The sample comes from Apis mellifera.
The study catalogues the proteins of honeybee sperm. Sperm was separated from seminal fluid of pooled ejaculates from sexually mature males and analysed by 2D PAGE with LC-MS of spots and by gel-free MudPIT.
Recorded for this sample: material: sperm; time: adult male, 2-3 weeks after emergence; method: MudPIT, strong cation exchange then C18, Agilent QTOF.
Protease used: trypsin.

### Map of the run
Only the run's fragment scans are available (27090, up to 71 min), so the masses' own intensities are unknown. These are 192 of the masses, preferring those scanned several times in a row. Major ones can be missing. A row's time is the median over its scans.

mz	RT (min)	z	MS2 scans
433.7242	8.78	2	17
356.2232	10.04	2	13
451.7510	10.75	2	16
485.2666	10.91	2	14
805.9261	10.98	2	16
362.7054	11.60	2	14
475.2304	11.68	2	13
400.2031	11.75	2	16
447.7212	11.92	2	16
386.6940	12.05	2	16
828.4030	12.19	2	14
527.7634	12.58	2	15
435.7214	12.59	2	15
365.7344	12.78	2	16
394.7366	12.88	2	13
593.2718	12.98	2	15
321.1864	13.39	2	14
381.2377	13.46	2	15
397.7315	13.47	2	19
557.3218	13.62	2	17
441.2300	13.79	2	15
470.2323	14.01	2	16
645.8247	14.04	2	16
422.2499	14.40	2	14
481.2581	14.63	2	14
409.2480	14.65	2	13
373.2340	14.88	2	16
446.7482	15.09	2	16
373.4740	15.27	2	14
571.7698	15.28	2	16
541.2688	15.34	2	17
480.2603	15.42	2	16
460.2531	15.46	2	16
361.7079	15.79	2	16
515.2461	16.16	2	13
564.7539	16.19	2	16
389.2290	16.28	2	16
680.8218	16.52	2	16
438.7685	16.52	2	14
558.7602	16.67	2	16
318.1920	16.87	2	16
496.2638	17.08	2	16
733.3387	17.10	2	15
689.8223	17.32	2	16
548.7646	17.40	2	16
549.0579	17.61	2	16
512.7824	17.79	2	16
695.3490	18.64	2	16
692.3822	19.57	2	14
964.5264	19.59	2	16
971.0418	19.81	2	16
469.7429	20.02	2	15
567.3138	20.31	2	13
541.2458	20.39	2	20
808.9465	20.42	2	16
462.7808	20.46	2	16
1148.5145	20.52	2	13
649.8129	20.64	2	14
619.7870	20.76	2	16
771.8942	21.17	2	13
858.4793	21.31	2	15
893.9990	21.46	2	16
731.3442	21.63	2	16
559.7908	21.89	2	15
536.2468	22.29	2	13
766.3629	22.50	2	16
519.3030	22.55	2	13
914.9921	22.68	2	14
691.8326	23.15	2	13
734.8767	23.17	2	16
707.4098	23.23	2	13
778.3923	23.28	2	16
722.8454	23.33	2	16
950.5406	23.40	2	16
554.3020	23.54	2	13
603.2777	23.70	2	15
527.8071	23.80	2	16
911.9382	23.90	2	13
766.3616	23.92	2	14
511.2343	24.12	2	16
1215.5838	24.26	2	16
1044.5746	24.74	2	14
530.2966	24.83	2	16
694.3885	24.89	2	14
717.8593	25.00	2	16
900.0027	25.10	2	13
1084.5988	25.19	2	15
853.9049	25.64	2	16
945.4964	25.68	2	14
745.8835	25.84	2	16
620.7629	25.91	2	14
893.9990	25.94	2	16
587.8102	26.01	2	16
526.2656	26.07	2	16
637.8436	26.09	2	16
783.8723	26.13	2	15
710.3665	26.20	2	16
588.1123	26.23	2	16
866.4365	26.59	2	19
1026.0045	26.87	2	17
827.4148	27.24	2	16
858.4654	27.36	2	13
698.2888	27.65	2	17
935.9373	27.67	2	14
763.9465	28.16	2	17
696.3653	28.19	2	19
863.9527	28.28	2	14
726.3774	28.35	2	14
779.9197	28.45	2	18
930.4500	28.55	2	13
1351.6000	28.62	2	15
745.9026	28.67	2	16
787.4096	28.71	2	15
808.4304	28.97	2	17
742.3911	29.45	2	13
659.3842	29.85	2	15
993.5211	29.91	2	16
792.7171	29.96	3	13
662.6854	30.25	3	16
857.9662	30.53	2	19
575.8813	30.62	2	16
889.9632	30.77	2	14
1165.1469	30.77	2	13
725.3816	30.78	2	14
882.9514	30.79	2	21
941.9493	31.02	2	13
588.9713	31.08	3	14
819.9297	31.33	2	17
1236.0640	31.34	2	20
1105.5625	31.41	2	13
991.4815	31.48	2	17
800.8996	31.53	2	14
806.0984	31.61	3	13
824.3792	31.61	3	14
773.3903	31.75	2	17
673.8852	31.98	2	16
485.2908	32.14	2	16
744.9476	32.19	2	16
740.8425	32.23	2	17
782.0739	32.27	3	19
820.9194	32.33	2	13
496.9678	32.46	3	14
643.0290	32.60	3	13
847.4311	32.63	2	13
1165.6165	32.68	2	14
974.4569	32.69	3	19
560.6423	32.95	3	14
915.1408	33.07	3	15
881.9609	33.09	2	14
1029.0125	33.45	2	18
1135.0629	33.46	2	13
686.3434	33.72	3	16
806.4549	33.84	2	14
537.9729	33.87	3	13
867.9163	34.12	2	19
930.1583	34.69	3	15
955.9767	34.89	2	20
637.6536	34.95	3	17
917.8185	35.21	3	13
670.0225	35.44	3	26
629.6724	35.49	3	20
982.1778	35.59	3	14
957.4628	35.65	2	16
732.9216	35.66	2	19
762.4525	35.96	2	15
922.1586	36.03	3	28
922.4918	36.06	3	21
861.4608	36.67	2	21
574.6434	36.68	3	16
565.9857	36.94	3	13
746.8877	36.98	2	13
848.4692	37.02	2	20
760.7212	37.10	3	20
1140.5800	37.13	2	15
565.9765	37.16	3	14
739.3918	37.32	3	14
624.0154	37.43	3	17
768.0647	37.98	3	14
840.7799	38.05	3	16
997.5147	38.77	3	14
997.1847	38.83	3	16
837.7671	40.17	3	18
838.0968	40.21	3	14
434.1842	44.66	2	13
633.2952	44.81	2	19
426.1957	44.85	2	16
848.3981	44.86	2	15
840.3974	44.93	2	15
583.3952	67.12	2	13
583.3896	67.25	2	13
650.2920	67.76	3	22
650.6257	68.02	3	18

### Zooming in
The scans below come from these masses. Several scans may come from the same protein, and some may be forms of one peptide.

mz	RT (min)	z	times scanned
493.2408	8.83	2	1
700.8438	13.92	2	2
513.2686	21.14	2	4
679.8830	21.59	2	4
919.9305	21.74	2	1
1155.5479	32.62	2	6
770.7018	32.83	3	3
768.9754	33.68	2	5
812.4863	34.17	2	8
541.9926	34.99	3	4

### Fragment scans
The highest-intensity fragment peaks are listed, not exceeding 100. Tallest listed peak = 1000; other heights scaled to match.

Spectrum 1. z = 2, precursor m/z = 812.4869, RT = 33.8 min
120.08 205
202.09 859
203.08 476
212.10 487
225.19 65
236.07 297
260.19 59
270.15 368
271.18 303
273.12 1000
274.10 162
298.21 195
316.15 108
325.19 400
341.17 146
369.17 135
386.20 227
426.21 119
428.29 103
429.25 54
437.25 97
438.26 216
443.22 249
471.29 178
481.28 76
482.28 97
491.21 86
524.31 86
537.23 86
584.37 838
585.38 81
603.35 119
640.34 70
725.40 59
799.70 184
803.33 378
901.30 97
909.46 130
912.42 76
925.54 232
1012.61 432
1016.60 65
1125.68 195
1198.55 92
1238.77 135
Peak annotations:
260.19 y2
584.37 y5
925.54 y8
1012.61 y9
1125.68 y10
1238.77 y11
202.09 b2
273.12 b3
386.20 b4
369.17 b4-NH3
481.28 b5-H2O
212.10 int(PN)
298.21 int(AII)
316.15 int(LSD)
325.19 int(LPN)
585.38 y5 M+1
Proposed peptides:
1. SNAIILSDLLPNIIK, probability 0.99
Protein: Malate dehydrogenase, mitochondrial (LOC726838, A0A7M7FZA4)

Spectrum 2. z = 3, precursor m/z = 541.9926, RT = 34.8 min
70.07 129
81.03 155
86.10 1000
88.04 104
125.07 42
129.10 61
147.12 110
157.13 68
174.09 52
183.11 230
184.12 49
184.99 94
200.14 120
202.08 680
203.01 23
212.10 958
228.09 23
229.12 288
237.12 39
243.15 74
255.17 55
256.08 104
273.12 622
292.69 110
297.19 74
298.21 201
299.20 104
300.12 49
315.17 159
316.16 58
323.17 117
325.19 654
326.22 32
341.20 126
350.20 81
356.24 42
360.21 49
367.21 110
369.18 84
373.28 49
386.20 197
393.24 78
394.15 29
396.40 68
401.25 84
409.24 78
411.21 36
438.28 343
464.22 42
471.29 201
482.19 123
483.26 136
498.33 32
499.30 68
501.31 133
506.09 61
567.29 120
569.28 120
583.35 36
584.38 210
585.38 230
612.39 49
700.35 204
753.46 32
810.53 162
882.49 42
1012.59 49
Same neutral mass as scan 1, in a different charge state. Recurring here: scan 1's b2, b3, b4, y5 and y9.
Peak annotations:
147.12 y1
373.28 y3
584.38 y5
292.69 y5²⁺
810.53 y7
1012.59 y9
202.08 b2
273.12 b3
386.20 b4
499.30 b5
612.39 b6
369.18 b4-NH3
174.09 a2
471.29 a5
298.21 int(AII)
325.19 int(LPN)
438.28 int(LLPN)
86.10 immonium L/I
88.04 immonium D
Proposed peptides:
1. SNAIILSDLLPNIIK, probability 0.99
Protein: Malate dehydrogenase, mitochondrial (LOC726838, A0A7M7FZA4)

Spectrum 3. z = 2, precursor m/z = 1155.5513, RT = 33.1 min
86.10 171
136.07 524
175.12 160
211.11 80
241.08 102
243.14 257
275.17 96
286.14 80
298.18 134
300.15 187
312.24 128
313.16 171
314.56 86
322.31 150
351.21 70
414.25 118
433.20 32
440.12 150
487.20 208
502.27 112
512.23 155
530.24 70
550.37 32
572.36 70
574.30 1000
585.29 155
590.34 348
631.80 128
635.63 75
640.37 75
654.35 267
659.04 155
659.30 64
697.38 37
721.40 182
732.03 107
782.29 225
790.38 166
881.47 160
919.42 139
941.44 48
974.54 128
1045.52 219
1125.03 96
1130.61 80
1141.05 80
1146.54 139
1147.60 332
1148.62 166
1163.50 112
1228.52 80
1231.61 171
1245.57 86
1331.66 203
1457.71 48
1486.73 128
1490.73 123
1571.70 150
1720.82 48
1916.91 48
Peak annotations:
175.12 y1
640.37 y5
1147.60 y10
574.30 y10²⁺
631.80 y11²⁺
941.44 y16²⁺
300.15 b3
530.24 b5
790.38 b7
919.42 b8
1163.50 b10
1571.70 b14
721.40 y6-H2O
1130.61 y10-NH3
1245.57 y11-NH3
211.11 b2-H2O
512.23 b5-H2O
659.30 b6-H2O
1146.54 parent-H2O²⁺
351.21 int(PRP)
487.20 int(IEED)
86.10 immonium L/I
Proposed peptides:
1. (ac)-SVAETFIEEDGFGFVPRPDR, probability 0.99
Protein: Galactose mutarotase (LOC726225, A0A7M7MR20)

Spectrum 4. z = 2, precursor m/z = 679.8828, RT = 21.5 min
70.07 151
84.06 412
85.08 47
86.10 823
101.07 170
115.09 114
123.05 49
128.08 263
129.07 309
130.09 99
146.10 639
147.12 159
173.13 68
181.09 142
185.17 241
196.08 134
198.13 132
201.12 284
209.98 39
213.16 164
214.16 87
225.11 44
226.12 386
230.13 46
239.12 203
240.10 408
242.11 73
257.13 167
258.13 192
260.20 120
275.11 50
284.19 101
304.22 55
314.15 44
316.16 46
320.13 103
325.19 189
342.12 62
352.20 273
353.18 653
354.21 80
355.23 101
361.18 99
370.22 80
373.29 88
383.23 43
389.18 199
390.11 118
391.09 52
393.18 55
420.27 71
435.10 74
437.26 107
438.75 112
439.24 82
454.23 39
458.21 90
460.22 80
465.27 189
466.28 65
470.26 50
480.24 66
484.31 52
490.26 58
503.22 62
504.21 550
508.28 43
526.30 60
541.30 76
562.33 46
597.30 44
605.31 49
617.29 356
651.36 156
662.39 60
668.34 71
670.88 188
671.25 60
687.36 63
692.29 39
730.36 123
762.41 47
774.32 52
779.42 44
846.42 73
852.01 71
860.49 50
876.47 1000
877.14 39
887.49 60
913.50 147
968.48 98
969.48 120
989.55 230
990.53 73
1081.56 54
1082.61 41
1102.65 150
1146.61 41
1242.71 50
Peak annotations:
147.12 y1
260.20 y2
373.29 y3
651.36 y5
779.42 y6
876.47 y7
438.75 y7²⁺
989.55 y8
1102.65 y9
257.13 b2
370.22 b3
130.09 y1-NH3
762.41 y6-NH3
239.12 b2-H2O
240.10 b2-NH3
352.20 b3-H2O
353.18 b3-NH3
465.27 b4-H2O
466.28 b4-NH3
562.33 b5-H2O
968.48 b8-H2O
969.48 b8-NH3
1081.56 b9-H2O
101.07 a1
670.88 parent-H2O²⁺
198.13 int(PQ-CO)
226.12 int(PQ)
355.23 int(QLL)
389.18 int(PQY)
504.21 int(PQYD)
617.29 int(PQYDI)
70.07 immonium P
86.10 immonium L/I
439.24 y7²⁺ M+1
Proposed peptides:
1. QQLLPQYDILK, probability 0.99
Protein: GILT-like protein 1 (552600, A0A7M7R9F4)

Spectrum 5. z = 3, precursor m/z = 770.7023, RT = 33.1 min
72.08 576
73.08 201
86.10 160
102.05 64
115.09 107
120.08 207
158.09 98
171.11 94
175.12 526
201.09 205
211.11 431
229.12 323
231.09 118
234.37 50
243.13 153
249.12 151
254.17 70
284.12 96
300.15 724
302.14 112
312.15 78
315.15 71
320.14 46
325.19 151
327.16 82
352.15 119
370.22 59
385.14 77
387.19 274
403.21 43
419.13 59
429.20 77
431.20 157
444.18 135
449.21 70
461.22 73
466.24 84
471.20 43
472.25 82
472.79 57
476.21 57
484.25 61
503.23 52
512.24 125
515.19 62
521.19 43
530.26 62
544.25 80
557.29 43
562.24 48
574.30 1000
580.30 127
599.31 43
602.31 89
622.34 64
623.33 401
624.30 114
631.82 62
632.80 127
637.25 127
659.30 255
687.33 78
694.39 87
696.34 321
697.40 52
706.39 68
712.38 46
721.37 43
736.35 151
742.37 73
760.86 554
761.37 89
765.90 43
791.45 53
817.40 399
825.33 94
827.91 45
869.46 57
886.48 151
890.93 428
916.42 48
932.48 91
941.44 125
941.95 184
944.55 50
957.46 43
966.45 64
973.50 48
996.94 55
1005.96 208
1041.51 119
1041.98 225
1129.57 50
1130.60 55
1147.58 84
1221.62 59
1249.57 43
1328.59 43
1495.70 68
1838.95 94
Same neutral mass as scan 3, in a different charge state and at about the same time. The peaks in common include scan 3's b3, y1, y10, y10²⁺, y11²⁺ and y16²⁺.
Peak annotations:
175.12 y1
387.19 y3
370.22 y6²⁺
886.48 y7
472.25 y8²⁺
1147.58 y10
574.30 y10²⁺
631.82 y11²⁺
696.34 y12²⁺
760.86 y13²⁺
817.40 y14²⁺
890.93 y15²⁺
941.44 y16²⁺
1005.96 y17²⁺
1041.51 y18²⁺
229.12 b2
300.15 b3
429.20 b4
530.26 b5
158.09 y1-NH3
622.34 y5-H2O
623.33 y5-NH3
869.46 y7-NH3
1129.57 y10-H2O
1130.60 y10-NH3
687.33 y12-H2O²⁺
932.48 y16-H2O²⁺
996.94 y17-H2O²⁺
211.11 b2-H2O
512.24 b5-H2O
659.30 b6-H2O
102.05 a1
243.13 int(IE)
249.12 int(TF)
284.12 int(AET-H2O)
302.14 int(AET)
466.24 int(PRPD)
72.08 immonium V
86.10 immonium L/I
941.95 y16²⁺ M+1
Proposed peptides:
1. (ac)-SVAETFIEEDGFGFVPRPDR, probability 0.99
Protein: Galactose mutarotase (LOC726225, A0A7M7MR20)

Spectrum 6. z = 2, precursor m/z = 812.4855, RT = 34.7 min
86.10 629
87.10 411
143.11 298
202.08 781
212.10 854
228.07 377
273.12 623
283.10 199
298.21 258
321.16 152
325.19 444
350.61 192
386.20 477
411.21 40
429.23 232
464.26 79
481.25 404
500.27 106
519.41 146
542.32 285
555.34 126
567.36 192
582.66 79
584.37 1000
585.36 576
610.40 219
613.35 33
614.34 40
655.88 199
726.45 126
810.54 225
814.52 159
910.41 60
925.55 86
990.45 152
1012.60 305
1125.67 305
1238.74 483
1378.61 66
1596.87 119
The same neutral mass as scan 2, at another charge and at about the same time. Recurring here: that scan's b2, b3, b4, y5, y7 and y9.
Peak annotations:
584.37 y5
810.54 y7
925.55 y8
1012.60 y9
1125.67 y10
1238.74 y11
202.08 b2
273.12 b3
386.20 b4
567.36 y5-NH3
298.21 int(AII)
429.23 int(ILSD)
Proposed peptides:
1. SNAIILSDLLPNIIK, probability 0.99
Protein: Malate dehydrogenase, mitochondrial (LOC726838, A0A7M7FZA4)

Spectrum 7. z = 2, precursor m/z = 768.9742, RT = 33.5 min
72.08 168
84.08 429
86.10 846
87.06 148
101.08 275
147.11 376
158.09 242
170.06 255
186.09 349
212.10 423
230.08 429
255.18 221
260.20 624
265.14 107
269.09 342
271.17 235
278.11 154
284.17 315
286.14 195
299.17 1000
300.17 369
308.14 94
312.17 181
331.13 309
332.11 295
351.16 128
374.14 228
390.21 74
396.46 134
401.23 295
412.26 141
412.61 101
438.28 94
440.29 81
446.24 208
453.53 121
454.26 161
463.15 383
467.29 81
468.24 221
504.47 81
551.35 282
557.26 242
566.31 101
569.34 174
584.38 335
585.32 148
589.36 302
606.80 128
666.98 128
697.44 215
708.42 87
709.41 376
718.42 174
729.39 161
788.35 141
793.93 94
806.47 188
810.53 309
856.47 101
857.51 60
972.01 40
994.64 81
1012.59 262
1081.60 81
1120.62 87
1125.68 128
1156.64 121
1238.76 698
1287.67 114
Compared with scan 2, this peptide measures about 87.02 Da lighter. Recurring here: that scan's y1, y5, y7 and y9.
Peak annotations:
147.11 y1
260.20 y2
584.38 y5
697.44 y6
810.53 y7
1012.59 y9
1125.68 y10
1238.76 y11
186.09 b2
299.17 b3
412.26 b4
709.41 b7-H2O
87.06 a1
158.09 a2
271.17 a3
84.08 immonium K-NH3
300.17 b3 M+1
Proposed peptides:
1. NAIILSDLLPNIIK, probability 0.99
Protein: Malate dehydrogenase, mitochondrial (LOC726838, A0A7M7FZA4)

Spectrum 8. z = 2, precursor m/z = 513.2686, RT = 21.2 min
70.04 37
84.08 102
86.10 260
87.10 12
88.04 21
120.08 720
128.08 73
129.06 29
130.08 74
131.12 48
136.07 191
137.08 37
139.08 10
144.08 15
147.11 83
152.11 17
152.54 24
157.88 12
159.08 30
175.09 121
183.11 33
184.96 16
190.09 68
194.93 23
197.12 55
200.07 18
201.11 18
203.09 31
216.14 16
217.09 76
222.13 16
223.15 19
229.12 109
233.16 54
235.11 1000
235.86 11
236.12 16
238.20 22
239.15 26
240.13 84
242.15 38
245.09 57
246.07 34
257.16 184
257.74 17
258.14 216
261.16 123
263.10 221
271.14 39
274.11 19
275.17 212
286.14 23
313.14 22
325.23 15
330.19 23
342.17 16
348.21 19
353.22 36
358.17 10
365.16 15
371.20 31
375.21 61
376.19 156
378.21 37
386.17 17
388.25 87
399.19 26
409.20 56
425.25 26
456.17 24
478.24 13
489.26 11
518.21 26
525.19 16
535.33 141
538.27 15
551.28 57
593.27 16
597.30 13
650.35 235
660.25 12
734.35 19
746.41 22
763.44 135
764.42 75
Peak annotations:
147.11 y1
275.17 y2
388.25 y3
535.33 y4
650.35 y5
763.44 y6
263.10 b2
376.19 b3
257.16 y2-H2O
258.14 y2-NH3
746.41 y6-NH3
245.09 b2-H2O
358.17 b3-H2O
88.04 a1
235.11 a2
229.12 int(ID)
233.16 int(FI-CO)
242.15 int(IQ)
261.16 int(FI)
489.26 int(IDFI)
84.08 immonium K-NH3
86.10 immonium L/I
120.08 immonium F
87.10 immonium L/I M+1
Proposed peptides:
1. DFIDFIQK, probability 0.99
Protein: Tetraspanin (406108, A0A7M7GNX2)

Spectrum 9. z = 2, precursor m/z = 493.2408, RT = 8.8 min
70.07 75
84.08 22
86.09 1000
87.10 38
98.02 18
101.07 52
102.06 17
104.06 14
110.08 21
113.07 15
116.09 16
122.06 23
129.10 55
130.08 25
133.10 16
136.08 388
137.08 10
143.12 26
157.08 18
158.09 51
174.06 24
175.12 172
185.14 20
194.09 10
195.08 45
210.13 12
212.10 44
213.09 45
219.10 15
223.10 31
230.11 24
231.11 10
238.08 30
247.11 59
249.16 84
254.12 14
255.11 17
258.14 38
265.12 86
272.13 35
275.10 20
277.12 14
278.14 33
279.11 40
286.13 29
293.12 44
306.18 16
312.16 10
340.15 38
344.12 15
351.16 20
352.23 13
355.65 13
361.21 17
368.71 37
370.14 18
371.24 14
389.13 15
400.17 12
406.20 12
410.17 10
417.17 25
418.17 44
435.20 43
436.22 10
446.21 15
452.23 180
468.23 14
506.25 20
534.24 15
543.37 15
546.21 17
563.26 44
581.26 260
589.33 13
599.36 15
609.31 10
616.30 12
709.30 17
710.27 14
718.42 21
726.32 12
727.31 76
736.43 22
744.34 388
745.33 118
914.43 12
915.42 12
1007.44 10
Peak annotations:
175.12 y1
452.23 y3
581.26 y4
744.34 y5
914.43 y7
534.24 b5
158.09 y1-NH3
272.13 y2-NH3
435.20 y3-NH3
563.26 y4-H2O
726.32 y5-H2O
727.31 y5-NH3
101.07 a2
506.25 a5
265.12 int(YE-CO)
275.10 int(YE-H2O)
293.12 int(YE)
406.20 int(IYE)
86.09 immonium L/I
136.08 immonium Y
87.10 immonium L/I M+1
137.08 immonium Y M+1
915.42 y7 M+1
Proposed peptides:
1. AGIYEYNR, probability 0.99
Protein: Malate dehydrogenase, mitochondrial (LOC726838, A0A7M7FZA4)

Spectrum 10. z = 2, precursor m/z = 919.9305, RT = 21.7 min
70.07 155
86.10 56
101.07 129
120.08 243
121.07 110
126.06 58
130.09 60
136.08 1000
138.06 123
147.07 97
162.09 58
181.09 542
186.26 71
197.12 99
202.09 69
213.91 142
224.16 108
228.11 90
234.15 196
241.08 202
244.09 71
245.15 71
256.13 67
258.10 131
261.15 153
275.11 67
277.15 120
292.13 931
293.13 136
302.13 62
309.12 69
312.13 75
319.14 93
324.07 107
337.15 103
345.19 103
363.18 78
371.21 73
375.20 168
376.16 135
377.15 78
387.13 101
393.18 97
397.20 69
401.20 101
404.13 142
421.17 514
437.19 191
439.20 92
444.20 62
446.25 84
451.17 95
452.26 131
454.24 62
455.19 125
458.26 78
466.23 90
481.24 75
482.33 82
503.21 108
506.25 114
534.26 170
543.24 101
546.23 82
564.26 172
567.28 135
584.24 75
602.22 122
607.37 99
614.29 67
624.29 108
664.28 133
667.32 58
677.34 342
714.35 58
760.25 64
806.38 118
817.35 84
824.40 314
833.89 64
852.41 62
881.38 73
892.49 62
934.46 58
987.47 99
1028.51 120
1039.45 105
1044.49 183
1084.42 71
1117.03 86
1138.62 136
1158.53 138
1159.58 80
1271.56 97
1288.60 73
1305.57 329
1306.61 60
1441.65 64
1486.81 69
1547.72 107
Peak annotations:
234.15 y2
363.18 y3
564.26 y5
677.34 y6
824.40 y7
987.47 y8
1044.49 y9
1158.53 y10
1305.57 y11
1547.72 y13
292.13 b2
421.17 b3
534.26 b4
852.41 b7
130.09 y1-NH3
806.38 y7-H2O
1288.60 y11-NH3
275.11 b2-NH3
404.13 b3-NH3
664.28 b5-NH3
393.18 a3
506.25 a4
319.14 int(FNG)
375.20 int(IFN)
444.20 int(LNSE)
481.24 int(GYFL)
101.07 immonium Q
120.08 immonium F
136.08 immonium Y
293.13 b2 M+1
Proposed peptides:
1. YQEIFNGYFLNSESK, probability 0.99
Protein: Tetraspanin (406108, A0A7M7GNX2)

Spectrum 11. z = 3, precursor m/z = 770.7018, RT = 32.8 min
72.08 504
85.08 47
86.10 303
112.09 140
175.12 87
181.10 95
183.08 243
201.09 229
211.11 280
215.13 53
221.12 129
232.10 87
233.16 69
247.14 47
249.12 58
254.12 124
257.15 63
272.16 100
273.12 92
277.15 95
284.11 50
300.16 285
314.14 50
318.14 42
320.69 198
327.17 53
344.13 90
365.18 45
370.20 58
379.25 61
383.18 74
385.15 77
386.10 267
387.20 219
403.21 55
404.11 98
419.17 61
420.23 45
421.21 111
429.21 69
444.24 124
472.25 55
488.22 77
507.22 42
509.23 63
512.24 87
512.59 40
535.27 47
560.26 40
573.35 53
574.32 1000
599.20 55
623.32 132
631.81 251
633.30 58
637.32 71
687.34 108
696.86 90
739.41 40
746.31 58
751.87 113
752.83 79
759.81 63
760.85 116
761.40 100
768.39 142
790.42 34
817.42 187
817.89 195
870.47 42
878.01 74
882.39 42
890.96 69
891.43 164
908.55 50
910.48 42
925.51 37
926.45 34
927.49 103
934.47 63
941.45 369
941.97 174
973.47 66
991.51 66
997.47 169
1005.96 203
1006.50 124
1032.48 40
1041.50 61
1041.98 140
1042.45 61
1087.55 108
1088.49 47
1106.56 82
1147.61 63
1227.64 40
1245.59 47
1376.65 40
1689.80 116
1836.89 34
The same precursor as scan 5 and at about the same time. The peaks in common include scan 5's y10, y10²⁺, y11²⁺, y13²⁺, y14²⁺, y16²⁺, y17²⁺ and y18²⁺.
Peak annotations:
175.12 y1
387.20 y3
272.16 y4²⁺
320.69 y5²⁺
739.41 y6
370.20 y6²⁺
472.25 y8²⁺
1147.61 y10
574.32 y10²⁺
631.81 y11²⁺
760.85 y13²⁺
817.42 y14²⁺
890.96 y15²⁺
941.45 y16²⁺
1005.96 y17²⁺
1041.50 y18²⁺
300.16 b3
429.21 b4
790.42 b7
273.12 y2-NH3
623.32 y5-NH3
925.51 y8-H2O
926.45 y8-NH3
1245.59 y11-NH3
687.34 y12-H2O²⁺
751.87 y13-H2O²⁺
997.47 y17-NH3²⁺
1032.48 y18-H2O²⁺
211.11 b2-H2O
512.24 b5-H2O
201.09 int(AE)
72.08 immonium V
112.09 immonium R-NH3
941.97 y16²⁺ M+1
1041.98 y18²⁺ M+1
Proposed peptides:
1. (ac)-SVAETFIEEDGFGFVPRPDR, probability 0.99
Protein: Galactose mutarotase (LOC726225, A0A7M7MR20)

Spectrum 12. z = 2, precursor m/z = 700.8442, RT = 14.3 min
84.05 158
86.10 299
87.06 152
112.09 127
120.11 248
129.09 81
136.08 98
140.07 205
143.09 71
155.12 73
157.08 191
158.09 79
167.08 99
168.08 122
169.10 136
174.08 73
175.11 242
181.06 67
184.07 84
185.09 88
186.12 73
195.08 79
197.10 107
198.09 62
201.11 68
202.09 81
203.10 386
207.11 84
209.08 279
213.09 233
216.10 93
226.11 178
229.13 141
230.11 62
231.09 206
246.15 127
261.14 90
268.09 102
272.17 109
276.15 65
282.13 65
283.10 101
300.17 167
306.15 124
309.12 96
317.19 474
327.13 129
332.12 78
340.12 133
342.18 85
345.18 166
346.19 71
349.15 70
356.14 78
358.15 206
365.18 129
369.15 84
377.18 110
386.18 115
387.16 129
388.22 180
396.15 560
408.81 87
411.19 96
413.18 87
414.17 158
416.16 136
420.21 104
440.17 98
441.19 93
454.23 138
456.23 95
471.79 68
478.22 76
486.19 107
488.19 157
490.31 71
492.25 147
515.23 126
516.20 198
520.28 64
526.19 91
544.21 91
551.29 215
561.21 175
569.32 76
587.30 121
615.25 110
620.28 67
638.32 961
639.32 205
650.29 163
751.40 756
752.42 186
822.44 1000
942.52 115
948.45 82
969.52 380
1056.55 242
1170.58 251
Peak annotations:
175.11 y1
246.15 y2
317.19 y3
388.22 y4
551.29 y5
638.32 y6
751.40 y7
822.44 y8
969.52 y9
1056.55 y10
1170.58 y11
231.09 b2
650.29 b6
158.09 y1-NH3
229.13 y2-NH3
300.17 y3-NH3
520.28 y10-NH3²⁺
213.09 b2-H2O
327.13 b3-H2O
414.17 b4-H2O
561.21 b5-H2O
203.10 a2
349.15 int(NSF)
377.18 int(YAAA)
86.10 immonium L/I
87.06 immonium N
136.08 immonium Y
639.32 y6 M+1
Proposed peptides:
1. ETNSFALSYAAAR, probability 0.99
Protein: Malate dehydrogenase, mitochondrial (LOC726838, A0A7M7FZA4)

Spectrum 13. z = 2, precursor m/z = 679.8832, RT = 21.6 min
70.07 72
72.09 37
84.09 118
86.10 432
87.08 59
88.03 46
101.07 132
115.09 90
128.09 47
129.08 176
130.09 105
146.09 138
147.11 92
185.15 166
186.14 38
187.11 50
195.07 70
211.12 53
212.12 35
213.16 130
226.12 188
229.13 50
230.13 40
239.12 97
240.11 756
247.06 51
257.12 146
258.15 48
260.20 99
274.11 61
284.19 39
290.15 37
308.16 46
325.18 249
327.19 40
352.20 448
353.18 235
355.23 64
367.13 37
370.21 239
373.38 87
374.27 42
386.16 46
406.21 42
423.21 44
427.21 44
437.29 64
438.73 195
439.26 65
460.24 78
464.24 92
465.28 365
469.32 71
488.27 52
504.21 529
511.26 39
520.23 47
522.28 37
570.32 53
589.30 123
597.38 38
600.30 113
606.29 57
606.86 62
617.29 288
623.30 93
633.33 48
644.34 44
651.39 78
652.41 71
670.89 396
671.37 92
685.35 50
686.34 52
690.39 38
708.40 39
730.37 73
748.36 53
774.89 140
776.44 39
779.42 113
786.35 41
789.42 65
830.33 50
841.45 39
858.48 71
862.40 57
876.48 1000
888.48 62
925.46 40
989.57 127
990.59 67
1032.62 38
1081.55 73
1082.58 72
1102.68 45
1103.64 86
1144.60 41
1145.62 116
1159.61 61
The same precursor as scan 4 and at about the same time. Recurring here: scan 4's b2, b3, y1, y2, y6, y7 and y8.
Peak annotations:
147.11 y1
260.20 y2
651.39 y5
779.42 y6
876.48 y7
438.73 y7²⁺
989.57 y8
1102.68 y9
257.12 b2
370.21 b3
708.40 b6
130.09 y1-NH3
858.48 y7-H2O
606.86 y10-H2O²⁺
239.12 b2-H2O
352.20 b3-H2O
353.18 b3-NH3
465.28 b4-H2O
690.39 b6-H2O
1081.55 b9-H2O
1082.58 b9-NH3
101.07 a1
229.13 a2
670.89 parent-H2O²⁺
671.37 parent-NH3²⁺
226.12 int(PQ)
355.23 int(QLL)
504.21 int(PQYD)
617.29 int(PQYDI)
730.37 int(PQYDIL)
70.07 immonium P
86.10 immonium L/I
Proposed peptides:
1. QQLLPQYDILK, probability 0.99
Protein: GILT-like protein 1 (552600, A0A7M7R9F4)

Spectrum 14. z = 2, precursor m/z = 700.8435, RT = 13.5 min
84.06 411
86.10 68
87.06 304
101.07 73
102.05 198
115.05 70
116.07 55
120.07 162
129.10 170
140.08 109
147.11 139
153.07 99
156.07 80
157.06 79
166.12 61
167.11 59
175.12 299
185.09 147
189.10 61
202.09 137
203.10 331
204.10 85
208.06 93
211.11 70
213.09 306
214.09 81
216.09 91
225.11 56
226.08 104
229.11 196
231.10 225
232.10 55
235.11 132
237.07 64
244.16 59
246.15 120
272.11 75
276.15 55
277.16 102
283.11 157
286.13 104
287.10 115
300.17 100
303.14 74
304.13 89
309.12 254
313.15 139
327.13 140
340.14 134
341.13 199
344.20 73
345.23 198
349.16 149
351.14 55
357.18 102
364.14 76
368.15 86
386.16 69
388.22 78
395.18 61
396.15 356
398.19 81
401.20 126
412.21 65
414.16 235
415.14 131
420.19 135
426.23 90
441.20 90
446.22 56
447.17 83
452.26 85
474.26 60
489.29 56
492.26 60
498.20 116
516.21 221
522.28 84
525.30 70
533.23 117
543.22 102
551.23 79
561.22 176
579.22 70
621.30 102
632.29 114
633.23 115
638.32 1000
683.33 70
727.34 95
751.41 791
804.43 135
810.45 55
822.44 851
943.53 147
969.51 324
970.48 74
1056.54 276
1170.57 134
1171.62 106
Same precursor as scan 12. The peaks in common include scan 12's y2, y4, y6, y7, y8, y9, y10 and y11.
Peak annotations:
175.12 y1
246.15 y2
388.22 y4
638.32 y6
751.41 y7
822.44 y8
969.51 y9
1056.54 y10
1170.57 y11
231.10 b2
579.22 b5
300.17 y3-NH3
621.30 y6-NH3
804.43 y8-H2O
327.13 b3-H2O
414.16 b4-H2O
415.14 b4-NH3
561.22 b5-H2O
633.23 b6-NH3
102.05 a1
203.10 a2
216.09 int(TN)
235.11 int(SF)
86.10 immonium L/I
204.10 a2 M+1
Proposed peptides:
1. ETNSFALSYAAAR, probability 0.99
Protein: Malate dehydrogenase, mitochondrial (LOC726838, A0A7M7FZA4)

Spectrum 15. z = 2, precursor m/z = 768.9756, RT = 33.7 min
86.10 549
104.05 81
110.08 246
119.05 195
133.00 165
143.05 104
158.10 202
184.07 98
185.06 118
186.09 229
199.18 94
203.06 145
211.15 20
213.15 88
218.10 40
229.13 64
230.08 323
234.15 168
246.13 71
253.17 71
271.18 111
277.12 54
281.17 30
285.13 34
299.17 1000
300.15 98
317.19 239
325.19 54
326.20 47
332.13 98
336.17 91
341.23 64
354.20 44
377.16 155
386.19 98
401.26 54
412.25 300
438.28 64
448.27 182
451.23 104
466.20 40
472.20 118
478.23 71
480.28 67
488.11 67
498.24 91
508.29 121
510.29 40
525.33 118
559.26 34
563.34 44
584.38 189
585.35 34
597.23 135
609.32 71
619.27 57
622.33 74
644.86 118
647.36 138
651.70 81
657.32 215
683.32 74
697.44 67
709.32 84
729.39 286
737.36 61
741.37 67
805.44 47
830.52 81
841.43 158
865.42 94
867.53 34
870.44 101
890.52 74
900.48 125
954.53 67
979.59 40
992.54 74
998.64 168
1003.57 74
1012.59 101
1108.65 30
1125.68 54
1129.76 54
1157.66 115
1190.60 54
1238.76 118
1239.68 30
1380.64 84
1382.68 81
The same precursor as scan 7 and at about the same time. Recurring here: that scan's b2, b3, b4, y5, y6, y9, y10 and y11.
Peak annotations:
584.38 y5
697.44 y6
1012.59 y9
1125.68 y10
563.34 y10²⁺
1238.76 y11
186.09 b2
299.17 b3
412.25 b4
525.33 b5
1108.65 y10-NH3
271.18 a3
325.19 int(LPN)
86.10 immonium L/I
Proposed peptides:
1. NAIILSDLLPNIIK, probability 0.70
Protein: Malate dehydrogenase, mitochondrial (LOC726838, A0A7M7FZA4), if the peptide is right

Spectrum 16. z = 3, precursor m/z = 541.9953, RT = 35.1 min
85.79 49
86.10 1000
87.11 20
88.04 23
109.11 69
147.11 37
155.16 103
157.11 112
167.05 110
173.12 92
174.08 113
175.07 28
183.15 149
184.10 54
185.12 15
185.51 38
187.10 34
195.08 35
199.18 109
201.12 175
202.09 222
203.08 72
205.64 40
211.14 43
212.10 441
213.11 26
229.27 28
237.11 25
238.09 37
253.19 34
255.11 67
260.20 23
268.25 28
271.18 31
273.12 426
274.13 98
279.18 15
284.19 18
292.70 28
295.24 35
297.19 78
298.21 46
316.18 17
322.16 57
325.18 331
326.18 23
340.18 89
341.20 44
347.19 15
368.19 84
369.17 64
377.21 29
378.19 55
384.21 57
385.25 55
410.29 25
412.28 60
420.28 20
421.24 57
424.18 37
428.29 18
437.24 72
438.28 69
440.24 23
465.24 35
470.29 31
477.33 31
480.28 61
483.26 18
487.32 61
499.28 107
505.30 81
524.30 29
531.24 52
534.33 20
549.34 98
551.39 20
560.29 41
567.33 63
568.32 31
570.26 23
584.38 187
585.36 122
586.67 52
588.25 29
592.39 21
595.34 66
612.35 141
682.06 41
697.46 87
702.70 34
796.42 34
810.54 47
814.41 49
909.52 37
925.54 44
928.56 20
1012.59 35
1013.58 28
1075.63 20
The same neutral mass as scan 1, in a different charge state. Shared peaks include that scan's b2, b3, y5, y8 and y9.
Peak annotations:
147.11 y1
260.20 y2
487.32 y4
584.38 y5
292.70 y5²⁺
697.46 y6
810.54 y7
925.54 y8
1012.59 y9
202.09 b2
273.12 b3
499.28 b5
612.35 b6
814.41 b8
470.29 y4-NH3
567.33 y5-NH3
284.19 y5-NH3²⁺
255.11 b3-H2O
368.19 b4-H2O
369.17 b4-NH3
595.34 b6-NH3
796.42 b8-H2O
909.52 b9-H2O
174.08 a2
173.12 int(LS-CO)
184.10 int(PN-CO)
185.12 int(AI)
201.12 int(LS)
211.14 int(LP)
212.10 int(PN)
298.21 int(AII)
325.18 int(LPN)
86.10 immonium L/I
88.04 immonium D
274.13 b3 M+1
Proposed peptides:
1. SNAIILSDLLPNIIK, probability 0.99
Protein: Malate dehydrogenase, mitochondrial (LOC726838, A0A7M7FZA4)

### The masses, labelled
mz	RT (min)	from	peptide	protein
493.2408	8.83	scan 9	AGIYEYNR	Malate dehydrogenase, mitochondrial (A0A7M7FZA4)
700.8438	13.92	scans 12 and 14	ETNSFALSYAAAR	Malate dehydrogenase, mitochondrial (A0A7M7FZA4)
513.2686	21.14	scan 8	DFIDFIQK	Tetraspanin (A0A7M7GNX2)
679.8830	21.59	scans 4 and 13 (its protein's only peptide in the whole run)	QQLLPQYDILK	GILT-like protein 1 (A0A7M7R9F4) (rests on one peptide)
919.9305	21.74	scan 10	YQEIFNGYFLNSESK	Tetraspanin (A0A7M7GNX2)
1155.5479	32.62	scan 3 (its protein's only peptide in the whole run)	(ac)-SVAETFIEEDGFGFVPRPDR	Galactose mutarotase (A0A7M7MR20) (rests on one peptide)
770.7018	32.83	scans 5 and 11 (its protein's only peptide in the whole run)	(ac)-SVAETFIEEDGFGFVPRPDR	Galactose mutarotase (A0A7M7MR20) (rests on one peptide)
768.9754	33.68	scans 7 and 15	NAIILSDLLPNIIK	Malate dehydrogenase, mitochondrial (A0A7M7FZA4)
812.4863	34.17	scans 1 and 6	SNAIILSDLLPNIIK	Malate dehydrogenase, mitochondrial (A0A7M7FZA4)
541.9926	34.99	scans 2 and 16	SNAIILSDLLPNIIK	Malate dehydrogenase, mitochondrial (A0A7M7FZA4)

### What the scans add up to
- Scans 1, 2, 6, 7, 9, 12, 14 and 16: 4 peptides of Malate dehydrogenase, mitochondrial (LOC726838, A0A7M7FZA4). These scans cover residues 135-149, 177-184 and 264-276 of its 377 residues. Scan 15 may belong here too.
- Scans 8 and 10: 2 peptides of Tetraspanin (406108, A0A7M7GNX2). These scans cover residues 119-141 of its 232 residues.